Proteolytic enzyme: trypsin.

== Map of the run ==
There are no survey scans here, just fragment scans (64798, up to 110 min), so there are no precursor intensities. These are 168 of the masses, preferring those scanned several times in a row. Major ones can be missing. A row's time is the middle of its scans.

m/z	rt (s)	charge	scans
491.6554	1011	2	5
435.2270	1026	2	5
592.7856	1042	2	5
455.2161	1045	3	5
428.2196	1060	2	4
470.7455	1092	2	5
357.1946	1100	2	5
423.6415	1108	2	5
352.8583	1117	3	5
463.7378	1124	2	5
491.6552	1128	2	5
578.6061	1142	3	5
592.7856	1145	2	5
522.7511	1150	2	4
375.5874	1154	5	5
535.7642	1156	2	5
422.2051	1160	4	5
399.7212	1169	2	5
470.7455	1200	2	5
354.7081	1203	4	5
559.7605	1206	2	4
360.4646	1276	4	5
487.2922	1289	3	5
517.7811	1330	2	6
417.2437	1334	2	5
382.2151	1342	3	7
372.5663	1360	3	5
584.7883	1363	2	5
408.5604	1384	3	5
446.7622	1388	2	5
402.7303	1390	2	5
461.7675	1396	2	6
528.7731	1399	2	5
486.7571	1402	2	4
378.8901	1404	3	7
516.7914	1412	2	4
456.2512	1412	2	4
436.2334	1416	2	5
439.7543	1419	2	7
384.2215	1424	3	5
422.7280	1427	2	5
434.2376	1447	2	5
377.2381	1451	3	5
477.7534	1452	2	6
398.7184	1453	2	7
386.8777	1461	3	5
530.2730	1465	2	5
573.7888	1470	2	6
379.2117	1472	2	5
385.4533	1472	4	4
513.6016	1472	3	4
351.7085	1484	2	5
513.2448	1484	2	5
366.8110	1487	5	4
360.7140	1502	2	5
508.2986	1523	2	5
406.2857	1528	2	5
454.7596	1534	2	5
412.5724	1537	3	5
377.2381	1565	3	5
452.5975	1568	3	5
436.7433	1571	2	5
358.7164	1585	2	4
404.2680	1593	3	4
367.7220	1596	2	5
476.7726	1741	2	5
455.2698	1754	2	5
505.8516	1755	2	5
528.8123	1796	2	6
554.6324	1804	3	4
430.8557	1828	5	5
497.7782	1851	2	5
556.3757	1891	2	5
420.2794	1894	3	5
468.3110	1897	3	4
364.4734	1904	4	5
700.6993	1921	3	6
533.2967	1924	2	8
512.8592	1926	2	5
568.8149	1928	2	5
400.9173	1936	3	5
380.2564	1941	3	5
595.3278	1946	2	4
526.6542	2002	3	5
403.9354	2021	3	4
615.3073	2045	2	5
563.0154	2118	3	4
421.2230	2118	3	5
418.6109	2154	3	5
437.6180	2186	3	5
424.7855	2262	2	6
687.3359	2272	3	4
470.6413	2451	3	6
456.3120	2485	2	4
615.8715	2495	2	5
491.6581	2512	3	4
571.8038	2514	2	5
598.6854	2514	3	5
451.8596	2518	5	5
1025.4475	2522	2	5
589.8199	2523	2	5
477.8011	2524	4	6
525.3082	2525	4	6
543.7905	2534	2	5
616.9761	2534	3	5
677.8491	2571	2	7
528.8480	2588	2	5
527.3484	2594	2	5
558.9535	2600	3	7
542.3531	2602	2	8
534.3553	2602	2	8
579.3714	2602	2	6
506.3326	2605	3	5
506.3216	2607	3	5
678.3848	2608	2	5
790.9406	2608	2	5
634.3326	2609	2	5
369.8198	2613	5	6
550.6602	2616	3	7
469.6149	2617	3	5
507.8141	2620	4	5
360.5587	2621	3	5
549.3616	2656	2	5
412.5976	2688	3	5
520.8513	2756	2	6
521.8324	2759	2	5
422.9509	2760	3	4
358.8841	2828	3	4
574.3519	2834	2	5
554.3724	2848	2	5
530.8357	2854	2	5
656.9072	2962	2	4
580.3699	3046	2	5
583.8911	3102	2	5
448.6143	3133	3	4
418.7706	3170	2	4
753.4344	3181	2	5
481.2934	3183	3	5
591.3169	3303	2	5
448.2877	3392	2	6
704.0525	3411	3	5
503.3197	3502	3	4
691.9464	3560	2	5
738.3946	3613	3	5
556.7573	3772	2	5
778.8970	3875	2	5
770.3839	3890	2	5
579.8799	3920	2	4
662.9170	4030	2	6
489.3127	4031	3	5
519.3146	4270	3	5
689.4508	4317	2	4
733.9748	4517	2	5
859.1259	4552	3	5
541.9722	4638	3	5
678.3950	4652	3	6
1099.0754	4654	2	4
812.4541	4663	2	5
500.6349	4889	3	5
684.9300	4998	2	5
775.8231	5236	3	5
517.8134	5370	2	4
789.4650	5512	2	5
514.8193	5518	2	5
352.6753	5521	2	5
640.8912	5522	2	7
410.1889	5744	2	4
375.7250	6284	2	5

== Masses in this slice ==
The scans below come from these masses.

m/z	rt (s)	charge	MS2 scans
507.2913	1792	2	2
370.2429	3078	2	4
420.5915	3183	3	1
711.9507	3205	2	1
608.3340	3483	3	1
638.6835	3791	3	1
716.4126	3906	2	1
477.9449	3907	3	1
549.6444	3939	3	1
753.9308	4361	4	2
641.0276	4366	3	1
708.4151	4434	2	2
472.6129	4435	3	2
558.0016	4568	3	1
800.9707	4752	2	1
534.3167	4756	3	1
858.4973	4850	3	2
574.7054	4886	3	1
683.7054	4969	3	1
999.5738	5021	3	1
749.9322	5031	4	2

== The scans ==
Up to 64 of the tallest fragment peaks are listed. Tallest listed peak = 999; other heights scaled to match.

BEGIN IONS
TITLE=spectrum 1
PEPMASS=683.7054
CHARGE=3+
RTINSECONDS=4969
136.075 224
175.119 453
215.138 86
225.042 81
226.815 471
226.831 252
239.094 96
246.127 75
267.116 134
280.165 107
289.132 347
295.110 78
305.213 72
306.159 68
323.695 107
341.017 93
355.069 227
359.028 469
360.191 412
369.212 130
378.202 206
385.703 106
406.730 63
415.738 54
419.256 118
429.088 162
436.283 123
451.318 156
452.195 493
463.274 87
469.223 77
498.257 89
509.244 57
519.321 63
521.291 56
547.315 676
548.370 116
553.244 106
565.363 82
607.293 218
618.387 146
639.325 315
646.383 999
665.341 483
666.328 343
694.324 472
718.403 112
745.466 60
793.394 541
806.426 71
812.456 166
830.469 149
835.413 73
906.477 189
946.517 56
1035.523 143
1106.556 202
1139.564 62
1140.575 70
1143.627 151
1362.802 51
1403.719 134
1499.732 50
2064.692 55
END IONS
Peak annotations:
646.383	b3
547.315	b2
793.394	y7
694.324	y6
175.119	y1
607.293	y5
1106.556	y10
906.477	y8
812.456	b5-H2O
1143.627	b8
830.469	b5
618.387	a3
1035.523	y9
1403.719	y13
369.212	PSIA internal
419.256	b1
498.257	PSIAE internal
305.213	whole tag
519.321	a2
Putative IDs: {"[TMTpro]-NQVPSIAEIVSGNNFR": "99%"}

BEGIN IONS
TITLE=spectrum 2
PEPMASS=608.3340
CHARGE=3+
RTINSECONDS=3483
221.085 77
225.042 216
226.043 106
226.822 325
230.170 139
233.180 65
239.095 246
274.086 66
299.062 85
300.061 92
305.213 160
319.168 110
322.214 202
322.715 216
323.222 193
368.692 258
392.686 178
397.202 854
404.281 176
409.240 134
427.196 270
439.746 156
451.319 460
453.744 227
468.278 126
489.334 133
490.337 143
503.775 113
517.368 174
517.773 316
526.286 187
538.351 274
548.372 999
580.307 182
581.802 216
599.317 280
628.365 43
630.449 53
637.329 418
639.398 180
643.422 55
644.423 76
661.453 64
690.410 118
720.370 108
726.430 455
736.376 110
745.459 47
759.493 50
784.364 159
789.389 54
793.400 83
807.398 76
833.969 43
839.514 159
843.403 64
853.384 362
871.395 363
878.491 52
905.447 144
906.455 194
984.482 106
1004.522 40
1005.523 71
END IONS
Peak annotations:
451.319	y1
726.430	y4
637.329	b4
871.395	b6
853.384	b6-H2O
538.351	y2
580.307	b3
639.398	y3
305.213	whole tag
784.364	b5
839.514	y5
720.370	b5-CH4SO
984.482	b7
807.398	b6-CH4SO
843.403	a6
Putative IDs: {"[TMTpro]-SGMGM[Oxidation]SIISTSK[TMTpro]": "99%"}

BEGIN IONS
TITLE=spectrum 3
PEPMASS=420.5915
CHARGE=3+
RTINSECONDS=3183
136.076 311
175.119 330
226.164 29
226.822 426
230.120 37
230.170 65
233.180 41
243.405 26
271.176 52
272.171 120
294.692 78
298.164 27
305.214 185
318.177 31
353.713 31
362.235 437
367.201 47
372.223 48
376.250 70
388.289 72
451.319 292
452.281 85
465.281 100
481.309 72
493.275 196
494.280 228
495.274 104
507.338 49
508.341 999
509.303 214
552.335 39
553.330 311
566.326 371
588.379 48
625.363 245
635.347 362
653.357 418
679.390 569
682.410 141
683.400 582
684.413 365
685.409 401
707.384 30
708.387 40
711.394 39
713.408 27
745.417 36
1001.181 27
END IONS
Peak annotations:
508.341	y2
362.235	b1
653.357	b4
566.326	b3
635.347	b4-H2O
451.319	y1
625.363	a4
509.303	b2
305.214	whole tag
481.309	a2
226.164	y1++
Putative IDs: {"[TMTpro]-GFGSVGK[TMTpro]": "98%"}

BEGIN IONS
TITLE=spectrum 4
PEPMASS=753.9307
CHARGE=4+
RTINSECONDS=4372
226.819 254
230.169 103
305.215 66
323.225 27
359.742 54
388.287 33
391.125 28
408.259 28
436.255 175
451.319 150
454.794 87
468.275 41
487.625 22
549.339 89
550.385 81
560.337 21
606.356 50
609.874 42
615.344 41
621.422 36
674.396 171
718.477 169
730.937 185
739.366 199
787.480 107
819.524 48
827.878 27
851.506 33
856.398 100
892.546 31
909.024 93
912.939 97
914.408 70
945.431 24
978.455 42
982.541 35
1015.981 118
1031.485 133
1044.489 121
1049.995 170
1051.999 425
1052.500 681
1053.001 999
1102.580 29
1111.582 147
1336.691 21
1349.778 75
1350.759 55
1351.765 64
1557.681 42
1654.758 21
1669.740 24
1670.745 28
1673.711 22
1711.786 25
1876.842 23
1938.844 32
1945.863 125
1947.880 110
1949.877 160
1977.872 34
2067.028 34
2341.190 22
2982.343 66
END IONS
Peak annotations:
730.937	b8++
674.396	b7++
718.477	y4
451.319	y1
787.480	b9++
909.024	b11++
454.794	b3++
550.385	y2
305.215	whole tag
359.742	y4++
819.524	y5
609.874	b6++
621.422	y3
982.541	b12++
851.506	b10++
560.337	b5++
Putative IDs: {"[TMTpro]-GNK[TMTpro]PNVELIQDM[Oxidation]MVTPAVK[TMTpro]": "90%", "[TMTpro]-GNK[TMTpro]PNVELIQDMM[Oxidation]VTPAVK[TMTpro]": "10%"}

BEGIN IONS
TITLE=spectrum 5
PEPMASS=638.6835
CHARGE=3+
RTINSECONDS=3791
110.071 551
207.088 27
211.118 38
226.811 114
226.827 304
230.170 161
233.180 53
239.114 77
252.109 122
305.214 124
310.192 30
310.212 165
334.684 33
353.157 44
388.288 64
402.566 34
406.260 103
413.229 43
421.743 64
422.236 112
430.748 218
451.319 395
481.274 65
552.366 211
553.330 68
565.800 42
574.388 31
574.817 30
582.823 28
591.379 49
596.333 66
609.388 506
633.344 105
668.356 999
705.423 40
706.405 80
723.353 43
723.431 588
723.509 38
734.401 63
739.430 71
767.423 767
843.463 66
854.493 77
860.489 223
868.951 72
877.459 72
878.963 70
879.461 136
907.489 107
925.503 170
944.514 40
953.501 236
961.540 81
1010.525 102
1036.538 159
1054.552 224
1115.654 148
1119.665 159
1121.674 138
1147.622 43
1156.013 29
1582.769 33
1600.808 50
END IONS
Peak annotations:
668.356	b3
767.423	b4
723.431	y4
110.071	imm H
609.388	y3
451.319	y1
953.501	b5
1054.552	b6
860.489	y5
430.748	y5++
552.366	y2
925.503	a5
1036.538	b6-H2O
305.214	whole tag
252.109	HN internal
422.236	y5-NH3++
406.260	b1
961.540	y6
706.405	y4-NH3
239.114	TH internal
739.430	a4
553.330	b2
843.463	y5-NH3
481.274	y6++
421.743	y5-H2O++
591.379	y3-H2O
353.157	THN internal
1147.622	y7
723.353	b10-H2O++
565.800	y7-NH3++
944.514	y6-NH3
705.423	y4-H2O
211.118	TH-CO internal
Putative IDs: {"[TMTpro]-TFDVWTHNGTK[TMTpro]": "99%"}

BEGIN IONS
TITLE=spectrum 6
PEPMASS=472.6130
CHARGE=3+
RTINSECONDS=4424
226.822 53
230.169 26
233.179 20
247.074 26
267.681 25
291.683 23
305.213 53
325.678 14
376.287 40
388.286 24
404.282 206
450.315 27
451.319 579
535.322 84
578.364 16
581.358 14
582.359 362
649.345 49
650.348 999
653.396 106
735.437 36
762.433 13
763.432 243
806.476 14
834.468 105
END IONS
Peak annotations:
650.348	b3
451.319	y1
582.359	y2
763.432	b4
404.282	b1
653.396	y3
834.468	b5
535.322	b2
305.213	whole tag
376.287	a1
735.437	a4
247.074	MD internal
291.683	y2++
806.476	a5
Putative IDs: {"[TMTpro]-VMDLAMK[TMTpro]": "99%"}

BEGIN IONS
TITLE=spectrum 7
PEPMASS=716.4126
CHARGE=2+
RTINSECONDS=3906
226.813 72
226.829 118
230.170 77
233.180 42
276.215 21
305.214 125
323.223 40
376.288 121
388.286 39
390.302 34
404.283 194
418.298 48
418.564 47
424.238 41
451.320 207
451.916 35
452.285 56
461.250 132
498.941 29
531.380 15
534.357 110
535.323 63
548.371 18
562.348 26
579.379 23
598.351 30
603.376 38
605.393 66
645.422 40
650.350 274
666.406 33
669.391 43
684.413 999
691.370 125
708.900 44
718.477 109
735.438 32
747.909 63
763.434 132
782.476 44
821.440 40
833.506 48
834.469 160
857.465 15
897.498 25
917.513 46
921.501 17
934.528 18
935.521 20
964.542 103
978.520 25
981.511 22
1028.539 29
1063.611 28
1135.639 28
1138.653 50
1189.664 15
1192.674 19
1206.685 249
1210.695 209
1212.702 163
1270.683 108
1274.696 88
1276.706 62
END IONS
Compared with scan 6, this peptide measures about 15.99 Da heavier. Shared peaks include scan 6's b1, b2, b3, b4, b5 and y1. Shifted by that mass: that scan's y2 to 598.351, y3 to 669.391.
Peak annotations:
684.413	precursor-CH4SO++
650.350	b3
451.320	y1
404.283	b1
834.469	b5
763.434	b4
305.214	whole tag
376.288	a1
534.357	y2-CH4SO
718.477	y4-CH4SO
964.542	y6-CH4SO
605.393	y3-CH4SO
535.323	b2
833.506	y5-CH4SO
917.513	b6-CH4SO
782.476	y4
669.391	y3
735.438	a4
598.351	y2
1028.539	y6
897.498	y5
981.511	b6
Putative IDs: {"[TMTpro]-VMDLAM[Oxidation]K[TMTpro]": "99%"}

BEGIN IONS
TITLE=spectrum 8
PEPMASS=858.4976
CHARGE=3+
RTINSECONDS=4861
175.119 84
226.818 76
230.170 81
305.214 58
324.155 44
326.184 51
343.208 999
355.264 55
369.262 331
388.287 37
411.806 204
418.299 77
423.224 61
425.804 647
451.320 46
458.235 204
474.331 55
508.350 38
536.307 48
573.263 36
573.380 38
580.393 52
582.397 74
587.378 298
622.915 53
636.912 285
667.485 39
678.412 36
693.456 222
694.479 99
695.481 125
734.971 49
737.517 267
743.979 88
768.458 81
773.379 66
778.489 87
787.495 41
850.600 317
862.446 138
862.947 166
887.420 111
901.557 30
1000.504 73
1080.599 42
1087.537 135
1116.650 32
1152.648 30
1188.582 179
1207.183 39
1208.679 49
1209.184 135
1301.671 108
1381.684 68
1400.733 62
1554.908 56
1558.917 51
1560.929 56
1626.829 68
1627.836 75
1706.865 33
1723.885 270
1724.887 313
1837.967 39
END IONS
Peak annotations:
343.208	y3
425.804	b2++
369.262	b1++
850.600	b2
1724.887	y16 isotope
587.378	b5++
636.912	b6++
1723.885	y16
737.517	b1
693.456	b7++
458.235	y4
1188.582	y11
862.947	y16++ isotope
862.446	y16++
1087.537	y10
887.420	y8
1301.671	y12
743.979	b8++
778.489	b9-H2O++
175.119	y1
1627.836	y15 isotope
1000.504	y9
1626.829	y15
773.379	y7
1400.733	y13
423.224	PPEV internal
305.214	whole tag
474.331	b3++
326.184	y3-NH3
734.971	b8-H2O++
536.307	PPEVL internal
324.155	PPE internal
787.495	b9++
573.263	y5
1706.865	y16-NH3
Putative IDs: {"[TMTpro]-K[TMTpro]IPPEVLTSLNSIDDPAR": "99%"}

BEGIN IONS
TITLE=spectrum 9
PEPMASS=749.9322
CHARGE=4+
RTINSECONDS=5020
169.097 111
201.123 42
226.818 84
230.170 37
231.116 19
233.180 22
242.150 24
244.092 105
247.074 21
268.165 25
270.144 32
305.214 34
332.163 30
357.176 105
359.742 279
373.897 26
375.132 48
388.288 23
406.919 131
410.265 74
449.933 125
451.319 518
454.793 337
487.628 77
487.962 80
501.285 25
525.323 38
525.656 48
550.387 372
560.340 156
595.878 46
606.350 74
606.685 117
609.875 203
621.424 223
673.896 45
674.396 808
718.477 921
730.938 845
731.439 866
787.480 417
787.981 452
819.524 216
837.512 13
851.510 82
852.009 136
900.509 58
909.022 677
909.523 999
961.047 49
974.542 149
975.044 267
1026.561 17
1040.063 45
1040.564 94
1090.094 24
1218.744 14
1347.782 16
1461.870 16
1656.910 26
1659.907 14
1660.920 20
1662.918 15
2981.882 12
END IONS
Relative to scan 4, this peptide measures about 15.99 Da lighter. The peaks in common include that scan's b10++, b11++, y1, y2, y3, y4, y4++ and y5. Shifted by that mass, divided by the ion's charge: that scan's b12++ to 974.542.
Peak annotations:
909.523	b11++ isotope
718.477	y4
731.439	b8++ isotope
730.938	b8++
674.396	b7++
909.022	b11++
451.319	y1
787.981	b9++ isotope
787.480	b9++
550.387	y2
454.793	b3++
359.742	y4++
975.044	b12++ isotope
621.424	y3
819.524	y5
609.875	b6++
560.340	b5++
974.542	b12++
852.009	b10++ isotope
169.097	PA internal
357.176	IQD internal
244.092	QD internal
1040.564	b13++ isotope
851.510	b10++
410.265	y5++
900.509	b11-NH3++
375.132	QDM internal
1040.063	b13++
201.123	VT internal
525.323	y7++
305.214	whole tag
270.144	TPA internal
332.163	MVT internal
268.165	PAV internal
242.150	IQ internal
247.074	DM internal
231.116	MV internal
1347.782	b7
1218.744	b6
Putative IDs: {"[TMTpro]-GNK[TMTpro]PNVELIQDMMVTPAVK[TMTpro]": "99%"}

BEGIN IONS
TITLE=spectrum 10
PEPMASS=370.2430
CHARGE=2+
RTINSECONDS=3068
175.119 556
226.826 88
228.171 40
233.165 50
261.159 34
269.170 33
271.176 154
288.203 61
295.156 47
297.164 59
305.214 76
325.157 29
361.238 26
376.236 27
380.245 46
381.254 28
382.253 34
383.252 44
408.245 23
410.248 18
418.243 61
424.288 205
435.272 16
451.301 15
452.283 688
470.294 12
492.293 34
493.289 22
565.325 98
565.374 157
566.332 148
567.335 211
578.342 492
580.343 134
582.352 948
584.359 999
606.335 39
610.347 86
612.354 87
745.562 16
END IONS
Peak annotations: no assignments
Putative IDs: none found

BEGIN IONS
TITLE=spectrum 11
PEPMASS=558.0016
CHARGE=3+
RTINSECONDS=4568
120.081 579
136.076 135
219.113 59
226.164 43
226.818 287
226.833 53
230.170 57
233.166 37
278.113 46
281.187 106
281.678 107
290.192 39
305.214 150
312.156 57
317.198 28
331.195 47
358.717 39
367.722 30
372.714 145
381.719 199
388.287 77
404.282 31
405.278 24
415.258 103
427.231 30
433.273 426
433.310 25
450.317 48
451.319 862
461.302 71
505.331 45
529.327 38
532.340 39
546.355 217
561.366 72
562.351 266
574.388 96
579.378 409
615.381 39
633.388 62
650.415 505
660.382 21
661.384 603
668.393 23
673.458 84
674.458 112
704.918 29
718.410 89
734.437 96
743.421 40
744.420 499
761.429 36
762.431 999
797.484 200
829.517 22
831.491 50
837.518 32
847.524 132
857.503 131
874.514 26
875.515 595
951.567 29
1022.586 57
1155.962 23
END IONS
Peak annotations:
762.431	b4
451.319	y1
661.384	b3
875.515	b5
120.081	imm F
650.415	y3
744.420	b4-H2O
433.273	b1
579.378	y2
562.351	y2-NH3
546.355	b2
797.484	y4
305.214	whole tag
847.524	a5
857.503	b5-H2O
281.678	y2-NH3++
734.437	a4
561.366	y2-H2O
633.388	a3
219.113	FA internal
1022.586	b6
226.164	y1++
290.192	y2++
529.327	b2-NH3
317.198	y3-NH3++
433.310	y1-H2O
405.278	a1
Putative IDs: {"[TMTpro]-QLDTLFAQK[TMTpro]": "99%"}

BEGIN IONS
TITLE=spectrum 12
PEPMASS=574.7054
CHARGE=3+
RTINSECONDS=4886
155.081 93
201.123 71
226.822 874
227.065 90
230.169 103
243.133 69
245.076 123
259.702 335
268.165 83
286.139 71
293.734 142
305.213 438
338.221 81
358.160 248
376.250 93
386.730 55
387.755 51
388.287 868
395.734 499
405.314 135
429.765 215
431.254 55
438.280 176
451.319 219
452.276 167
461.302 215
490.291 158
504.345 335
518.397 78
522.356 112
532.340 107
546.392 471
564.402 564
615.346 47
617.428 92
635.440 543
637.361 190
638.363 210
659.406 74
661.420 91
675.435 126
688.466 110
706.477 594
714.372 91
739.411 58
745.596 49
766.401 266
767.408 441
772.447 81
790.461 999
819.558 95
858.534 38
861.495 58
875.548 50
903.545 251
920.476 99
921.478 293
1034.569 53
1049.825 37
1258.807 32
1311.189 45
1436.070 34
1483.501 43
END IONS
Peak annotations:
790.461	b4
706.477	y4
564.402	y2
635.440	y3
395.734	b4++
546.392	b2
305.213	whole tag
903.545	b5
358.160	LED internal
452.276	b5++
405.314	a1
675.435	b3
688.466	y4-H2O
819.558	y5
617.428	y3-H2O
338.221	b3++
772.447	b4-H2O
518.397	a2
386.730	b4-H2O++
875.548	a5
Putative IDs: {"K[TMTpro]LEDLLAAK[TMTpro]L": "90%", "[TMTpro]-KLEDLLAAK[TMTpro]L": "10%"}

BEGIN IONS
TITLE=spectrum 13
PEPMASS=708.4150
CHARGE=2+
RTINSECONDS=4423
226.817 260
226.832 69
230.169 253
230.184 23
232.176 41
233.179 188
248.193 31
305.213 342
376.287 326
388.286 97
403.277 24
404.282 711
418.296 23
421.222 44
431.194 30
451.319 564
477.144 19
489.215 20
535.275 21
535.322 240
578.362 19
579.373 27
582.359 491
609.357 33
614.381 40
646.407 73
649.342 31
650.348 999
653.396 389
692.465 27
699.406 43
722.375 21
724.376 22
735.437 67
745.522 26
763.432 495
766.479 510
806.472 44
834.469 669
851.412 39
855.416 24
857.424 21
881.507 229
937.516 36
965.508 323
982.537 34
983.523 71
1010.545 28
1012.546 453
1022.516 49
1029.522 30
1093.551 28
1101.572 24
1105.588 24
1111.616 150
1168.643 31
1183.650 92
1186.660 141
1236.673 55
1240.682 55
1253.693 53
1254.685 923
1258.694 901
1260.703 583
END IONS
The same neutral mass as scan 6, at another charge and at about the same time. Recurring here: scan 6's b1, b2, b3, b4, b5, y1, y2 and y3.
Peak annotations:
650.348	b3
404.282	b1
834.469	b5
451.319	y1
766.479	y4
763.432	b4
582.359	y2
1012.546	y6
653.396	y3
305.213	whole tag
376.287	a1
965.508	b6
535.322	b2
881.507	y5
735.437	a4
806.472	a5
699.406	precursor-H2O++
937.516	a6
431.194	MDLA internal
Putative IDs: {"[TMTpro]-VMDLAMK[TMTpro]": "99%"}

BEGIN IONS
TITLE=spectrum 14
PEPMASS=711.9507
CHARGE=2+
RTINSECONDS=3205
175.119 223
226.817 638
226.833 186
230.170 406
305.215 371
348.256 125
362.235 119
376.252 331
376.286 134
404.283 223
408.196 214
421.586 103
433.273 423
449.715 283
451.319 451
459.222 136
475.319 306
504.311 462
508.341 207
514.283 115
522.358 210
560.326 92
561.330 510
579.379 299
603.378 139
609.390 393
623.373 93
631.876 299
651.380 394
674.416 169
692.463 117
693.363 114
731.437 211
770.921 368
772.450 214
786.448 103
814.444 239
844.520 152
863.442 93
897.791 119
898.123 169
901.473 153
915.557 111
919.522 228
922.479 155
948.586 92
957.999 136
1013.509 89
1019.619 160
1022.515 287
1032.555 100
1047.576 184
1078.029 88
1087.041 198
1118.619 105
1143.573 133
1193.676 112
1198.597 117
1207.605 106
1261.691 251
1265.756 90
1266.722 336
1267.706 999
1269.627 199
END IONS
Peak annotations:
451.319	y1
305.215	whole tag
475.319	b2
579.379	y3
404.283	b1
731.437	b4
508.341	y2
1019.619	y7
844.520	b5
603.378	b3
376.286	a1
692.463	y4
915.557	b6
948.586	y6
Putative IDs: {"[TMTpro]-VAQQLAGK[TMTpro]": "99%"}

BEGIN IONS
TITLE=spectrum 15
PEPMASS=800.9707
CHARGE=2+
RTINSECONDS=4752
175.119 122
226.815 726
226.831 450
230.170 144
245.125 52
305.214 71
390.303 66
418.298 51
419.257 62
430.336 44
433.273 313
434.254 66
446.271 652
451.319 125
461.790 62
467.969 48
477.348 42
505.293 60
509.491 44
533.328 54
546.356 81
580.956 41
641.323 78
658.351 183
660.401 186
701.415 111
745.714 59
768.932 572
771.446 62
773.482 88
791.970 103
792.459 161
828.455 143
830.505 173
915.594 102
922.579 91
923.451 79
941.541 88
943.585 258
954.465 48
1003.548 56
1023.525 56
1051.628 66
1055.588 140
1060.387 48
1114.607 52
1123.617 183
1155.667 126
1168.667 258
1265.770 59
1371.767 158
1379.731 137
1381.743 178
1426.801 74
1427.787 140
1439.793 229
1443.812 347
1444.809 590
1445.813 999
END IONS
Peak annotations:
446.271	y4
433.273	b1
1168.667	y11
943.585	b6
660.401	b3
658.351	y6
830.505	b5
792.459	precursor-NH3++
828.455	y8
1055.588	y10
1155.667	b8
175.119	y1
791.970	precursor-H2O++
915.594	a6
773.482	b4
941.541	y9
546.356	b2
641.323	y6-NH3
305.214	whole tag
245.125	y2-NH3
Putative IDs: {"[TMTpro]-QLNLGLPDLASR": "99%"}

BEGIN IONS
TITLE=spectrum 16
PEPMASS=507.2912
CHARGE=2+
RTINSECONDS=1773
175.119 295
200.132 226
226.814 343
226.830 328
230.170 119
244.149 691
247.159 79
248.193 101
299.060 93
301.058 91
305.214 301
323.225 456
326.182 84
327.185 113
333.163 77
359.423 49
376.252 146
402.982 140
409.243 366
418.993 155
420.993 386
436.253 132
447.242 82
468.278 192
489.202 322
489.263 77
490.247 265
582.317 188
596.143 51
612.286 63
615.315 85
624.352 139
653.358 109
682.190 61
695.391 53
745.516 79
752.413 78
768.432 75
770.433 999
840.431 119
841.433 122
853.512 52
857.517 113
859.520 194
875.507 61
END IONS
Peak annotations: no assignments
Putative IDs: unassigned

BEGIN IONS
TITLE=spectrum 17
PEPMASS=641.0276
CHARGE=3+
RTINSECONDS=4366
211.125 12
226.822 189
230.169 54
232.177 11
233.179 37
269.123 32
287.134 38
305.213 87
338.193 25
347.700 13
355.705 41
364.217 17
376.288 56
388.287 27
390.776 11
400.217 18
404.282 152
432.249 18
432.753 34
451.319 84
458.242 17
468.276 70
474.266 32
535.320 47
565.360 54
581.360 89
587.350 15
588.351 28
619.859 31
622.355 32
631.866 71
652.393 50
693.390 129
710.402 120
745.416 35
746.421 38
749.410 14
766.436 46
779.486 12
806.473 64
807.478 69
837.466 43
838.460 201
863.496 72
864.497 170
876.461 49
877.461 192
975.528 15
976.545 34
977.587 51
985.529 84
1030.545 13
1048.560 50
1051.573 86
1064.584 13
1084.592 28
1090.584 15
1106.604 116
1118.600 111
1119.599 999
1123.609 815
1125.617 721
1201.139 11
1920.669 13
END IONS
Peak annotations:
838.460	b4
710.402	b3
581.360	b2
305.213	whole tag
451.319	y1
985.529	b5
468.276	b1
565.360	y2
652.393	y3
766.436	y4
837.466	y5
1084.592	b6
749.410	y4-NH3
Putative IDs: {"[TMTpro]-YIEQFVANSNK[TMTpro]": "90%"}
Probably co-isolated: [TMTpro]-VMSALGLER (2+), giving y4 474.266, b2 535.320, y5 587.350, b3 622.355, b4 693.390, y7 745.416, b5 806.473, b6 863.496, y8 876.461

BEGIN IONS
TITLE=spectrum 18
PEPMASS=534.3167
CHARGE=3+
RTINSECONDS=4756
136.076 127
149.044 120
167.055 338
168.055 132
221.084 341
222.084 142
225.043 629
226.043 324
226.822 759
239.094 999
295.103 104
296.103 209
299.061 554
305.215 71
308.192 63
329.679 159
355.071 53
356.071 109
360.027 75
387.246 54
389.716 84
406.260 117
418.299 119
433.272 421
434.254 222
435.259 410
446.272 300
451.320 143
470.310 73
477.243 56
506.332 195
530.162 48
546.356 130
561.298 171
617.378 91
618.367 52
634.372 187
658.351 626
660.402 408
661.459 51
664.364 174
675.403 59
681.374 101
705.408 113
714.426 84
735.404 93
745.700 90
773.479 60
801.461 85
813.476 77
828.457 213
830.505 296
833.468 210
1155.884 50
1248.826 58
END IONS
Same neutral mass as scan 15, at another charge and at about the same time. Shared peaks include that scan's b1, b2, b3, b4, b5, y4, y6 and y8.
Peak annotations:
658.351	y6
433.272	b1
660.402	b3
446.272	y4
830.505	b5
828.457	y8
561.298	y5
329.679	y6++
546.356	b2
813.476	b5-NH3
305.215	whole tag
773.479	b4
Putative IDs: {"[TMTpro]-QLNLGLPDLASR": "99%"}

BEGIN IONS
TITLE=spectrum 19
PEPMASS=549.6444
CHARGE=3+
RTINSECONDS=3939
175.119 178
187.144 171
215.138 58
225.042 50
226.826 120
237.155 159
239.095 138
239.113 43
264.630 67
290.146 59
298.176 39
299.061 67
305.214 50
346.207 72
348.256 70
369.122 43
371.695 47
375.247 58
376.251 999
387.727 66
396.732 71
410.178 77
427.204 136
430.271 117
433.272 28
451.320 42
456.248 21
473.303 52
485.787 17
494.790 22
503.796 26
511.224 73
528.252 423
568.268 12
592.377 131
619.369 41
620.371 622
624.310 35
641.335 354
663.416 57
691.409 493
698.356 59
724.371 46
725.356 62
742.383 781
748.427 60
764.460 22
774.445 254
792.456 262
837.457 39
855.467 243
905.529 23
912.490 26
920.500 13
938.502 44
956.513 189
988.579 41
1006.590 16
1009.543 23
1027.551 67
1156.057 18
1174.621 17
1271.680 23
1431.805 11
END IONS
Peak annotations:
376.251	b1
742.383	y6
620.371	b3
691.409	b4
528.252	y4
641.335	y5
792.456	b5
774.445	b5-H2O
855.467	y7
956.513	y8
175.119	y1
187.144	TL-CO internal
427.204	y3
592.377	a3
410.178	y3-NH3
511.224	y4-NH3
348.256	a1
1027.551	y9
264.630	y4++
725.356	y6-NH3
290.146	y2
215.138	TL internal
663.416	a4
473.303	b2
305.214	whole tag
371.695	y6++
724.371	y6-H2O
938.502	y8-H2O
239.113	TH internal
988.579	b7-H2O
837.457	y7-H2O
624.310	y5-NH3
1271.680	y11
1009.543	y9-H2O
764.460	a5
1174.621	y10
1006.590	b7
Putative IDs: {"[TMTpro]-APFATLTITHDR": "99%"}

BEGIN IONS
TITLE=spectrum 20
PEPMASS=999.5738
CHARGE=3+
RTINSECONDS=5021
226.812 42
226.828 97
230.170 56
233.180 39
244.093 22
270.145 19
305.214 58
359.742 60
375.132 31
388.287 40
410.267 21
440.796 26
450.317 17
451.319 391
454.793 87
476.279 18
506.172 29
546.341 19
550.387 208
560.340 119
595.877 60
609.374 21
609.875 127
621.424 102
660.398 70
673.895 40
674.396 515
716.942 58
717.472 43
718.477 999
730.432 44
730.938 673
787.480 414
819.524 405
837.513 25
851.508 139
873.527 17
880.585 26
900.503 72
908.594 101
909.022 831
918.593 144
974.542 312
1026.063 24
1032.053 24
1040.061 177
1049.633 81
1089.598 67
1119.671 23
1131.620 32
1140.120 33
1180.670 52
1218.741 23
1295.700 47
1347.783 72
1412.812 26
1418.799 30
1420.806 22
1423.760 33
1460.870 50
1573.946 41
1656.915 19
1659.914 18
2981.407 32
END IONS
The same neutral mass as scan 9, at another charge and at about the same time. The peaks in common include that scan's b13++, y1, y2, y3, y4, y4++, y5 and y5++.
Peak annotations:
718.477	y4
909.022	b11++
730.938	b8++
674.396	b7++
787.480	b9++
819.524	y5
451.319	y1
974.542	b12++
550.387	y2
1040.061	b13++
918.593	y6
851.508	b10++
609.875	b6++
560.340	b5++
621.424	y3
454.793	b3++
1049.633	y7
1347.783	b7
900.503	b11-NH3++
1089.598	b14++
359.742	y4++
305.214	whole tag
1180.670	y8
1460.870	b8
1295.700	y9
1573.946	b9
1423.760	y10
1140.120	b15++
375.132	QDM internal
506.172	QDMM internal
880.585	a3
1119.671	b5
1218.741	b6
244.093	QD internal
410.267	y5++
270.145	TPA internal
476.279	b2
Putative IDs: {"[TMTpro]-GNK[TMTpro]PNVELIQDMMVTPAVK[TMTpro]": "99%"}

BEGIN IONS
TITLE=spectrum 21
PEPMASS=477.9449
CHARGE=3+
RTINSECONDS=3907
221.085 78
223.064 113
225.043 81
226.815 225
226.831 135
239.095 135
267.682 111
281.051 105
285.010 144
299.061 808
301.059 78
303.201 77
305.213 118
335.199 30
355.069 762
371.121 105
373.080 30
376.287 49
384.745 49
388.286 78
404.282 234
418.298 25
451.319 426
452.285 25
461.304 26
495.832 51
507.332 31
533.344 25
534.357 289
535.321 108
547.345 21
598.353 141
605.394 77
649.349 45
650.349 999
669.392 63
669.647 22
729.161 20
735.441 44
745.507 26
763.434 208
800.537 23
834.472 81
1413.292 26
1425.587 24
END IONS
The same neutral mass as scan 7, in a different charge state and at about the same time. Recurring here: scan 7's b1, b2, b3, b4, b5, y1, y2 and y3.
Peak annotations:
650.349	b3
451.319	y1
534.357	y2-CH4SO
404.282	b1
763.434	b4
598.353	y2
305.213	whole tag
535.321	b2
834.472	b5
303.201	y3-CH4SO++
605.394	y3-CH4SO
669.392	y3
376.287	a1
735.441	a4
507.332	a2
335.199	y3++
Putative IDs: {"[TMTpro]-VMDLAM[Oxidation]K[TMTpro]": "99%"}

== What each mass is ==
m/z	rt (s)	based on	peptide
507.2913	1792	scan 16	unknown
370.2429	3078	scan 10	unknown
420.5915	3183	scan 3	[TMTpro]-GFGSVGK[TMTpro]
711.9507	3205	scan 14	[TMTpro]-VAQQLAGK[TMTpro]
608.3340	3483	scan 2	[TMTpro]-SGMGM[Oxidation]SIISTSK[TMTpro]
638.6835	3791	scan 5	[TMTpro]-TFDVWTHNGTK[TMTpro]
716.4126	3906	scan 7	[TMTpro]-VMDLAM[Oxidation]K[TMTpro]
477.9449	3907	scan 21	[TMTpro]-VMDLAM[Oxidation]K[TMTpro]
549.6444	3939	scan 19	[TMTpro]-APFATLTITHDR
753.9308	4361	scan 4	[TMTpro]-GNK[TMTpro]PNVELIQDM[Oxidation]MVTPAVK[TMTpro] (site uncertain)
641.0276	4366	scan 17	[TMTpro]-YIEQFVANSNK[TMTpro]
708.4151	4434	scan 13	[TMTpro]-VMDLAMK[TMTpro]
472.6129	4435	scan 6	[TMTpro]-VMDLAMK[TMTpro]
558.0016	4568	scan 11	[TMTpro]-QLDTLFAQK[TMTpro]
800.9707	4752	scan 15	[TMTpro]-QLNLGLPDLASR
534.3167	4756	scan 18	[TMTpro]-QLNLGLPDLASR
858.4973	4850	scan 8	[TMTpro]-K[TMTpro]IPPEVLTSLNSIDDPAR
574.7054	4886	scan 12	K[TMTpro]LEDLLAAK[TMTpro]L (site uncertain)
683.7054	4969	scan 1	[TMTpro]-NQVPSIAEIVSGNNFR
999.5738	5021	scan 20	[TMTpro]-GNK[TMTpro]PNVELIQDMMVTPAVK[TMTpro]
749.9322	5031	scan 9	[TMTpro]-GNK[TMTpro]PNVELIQDMMVTPAVK[TMTpro]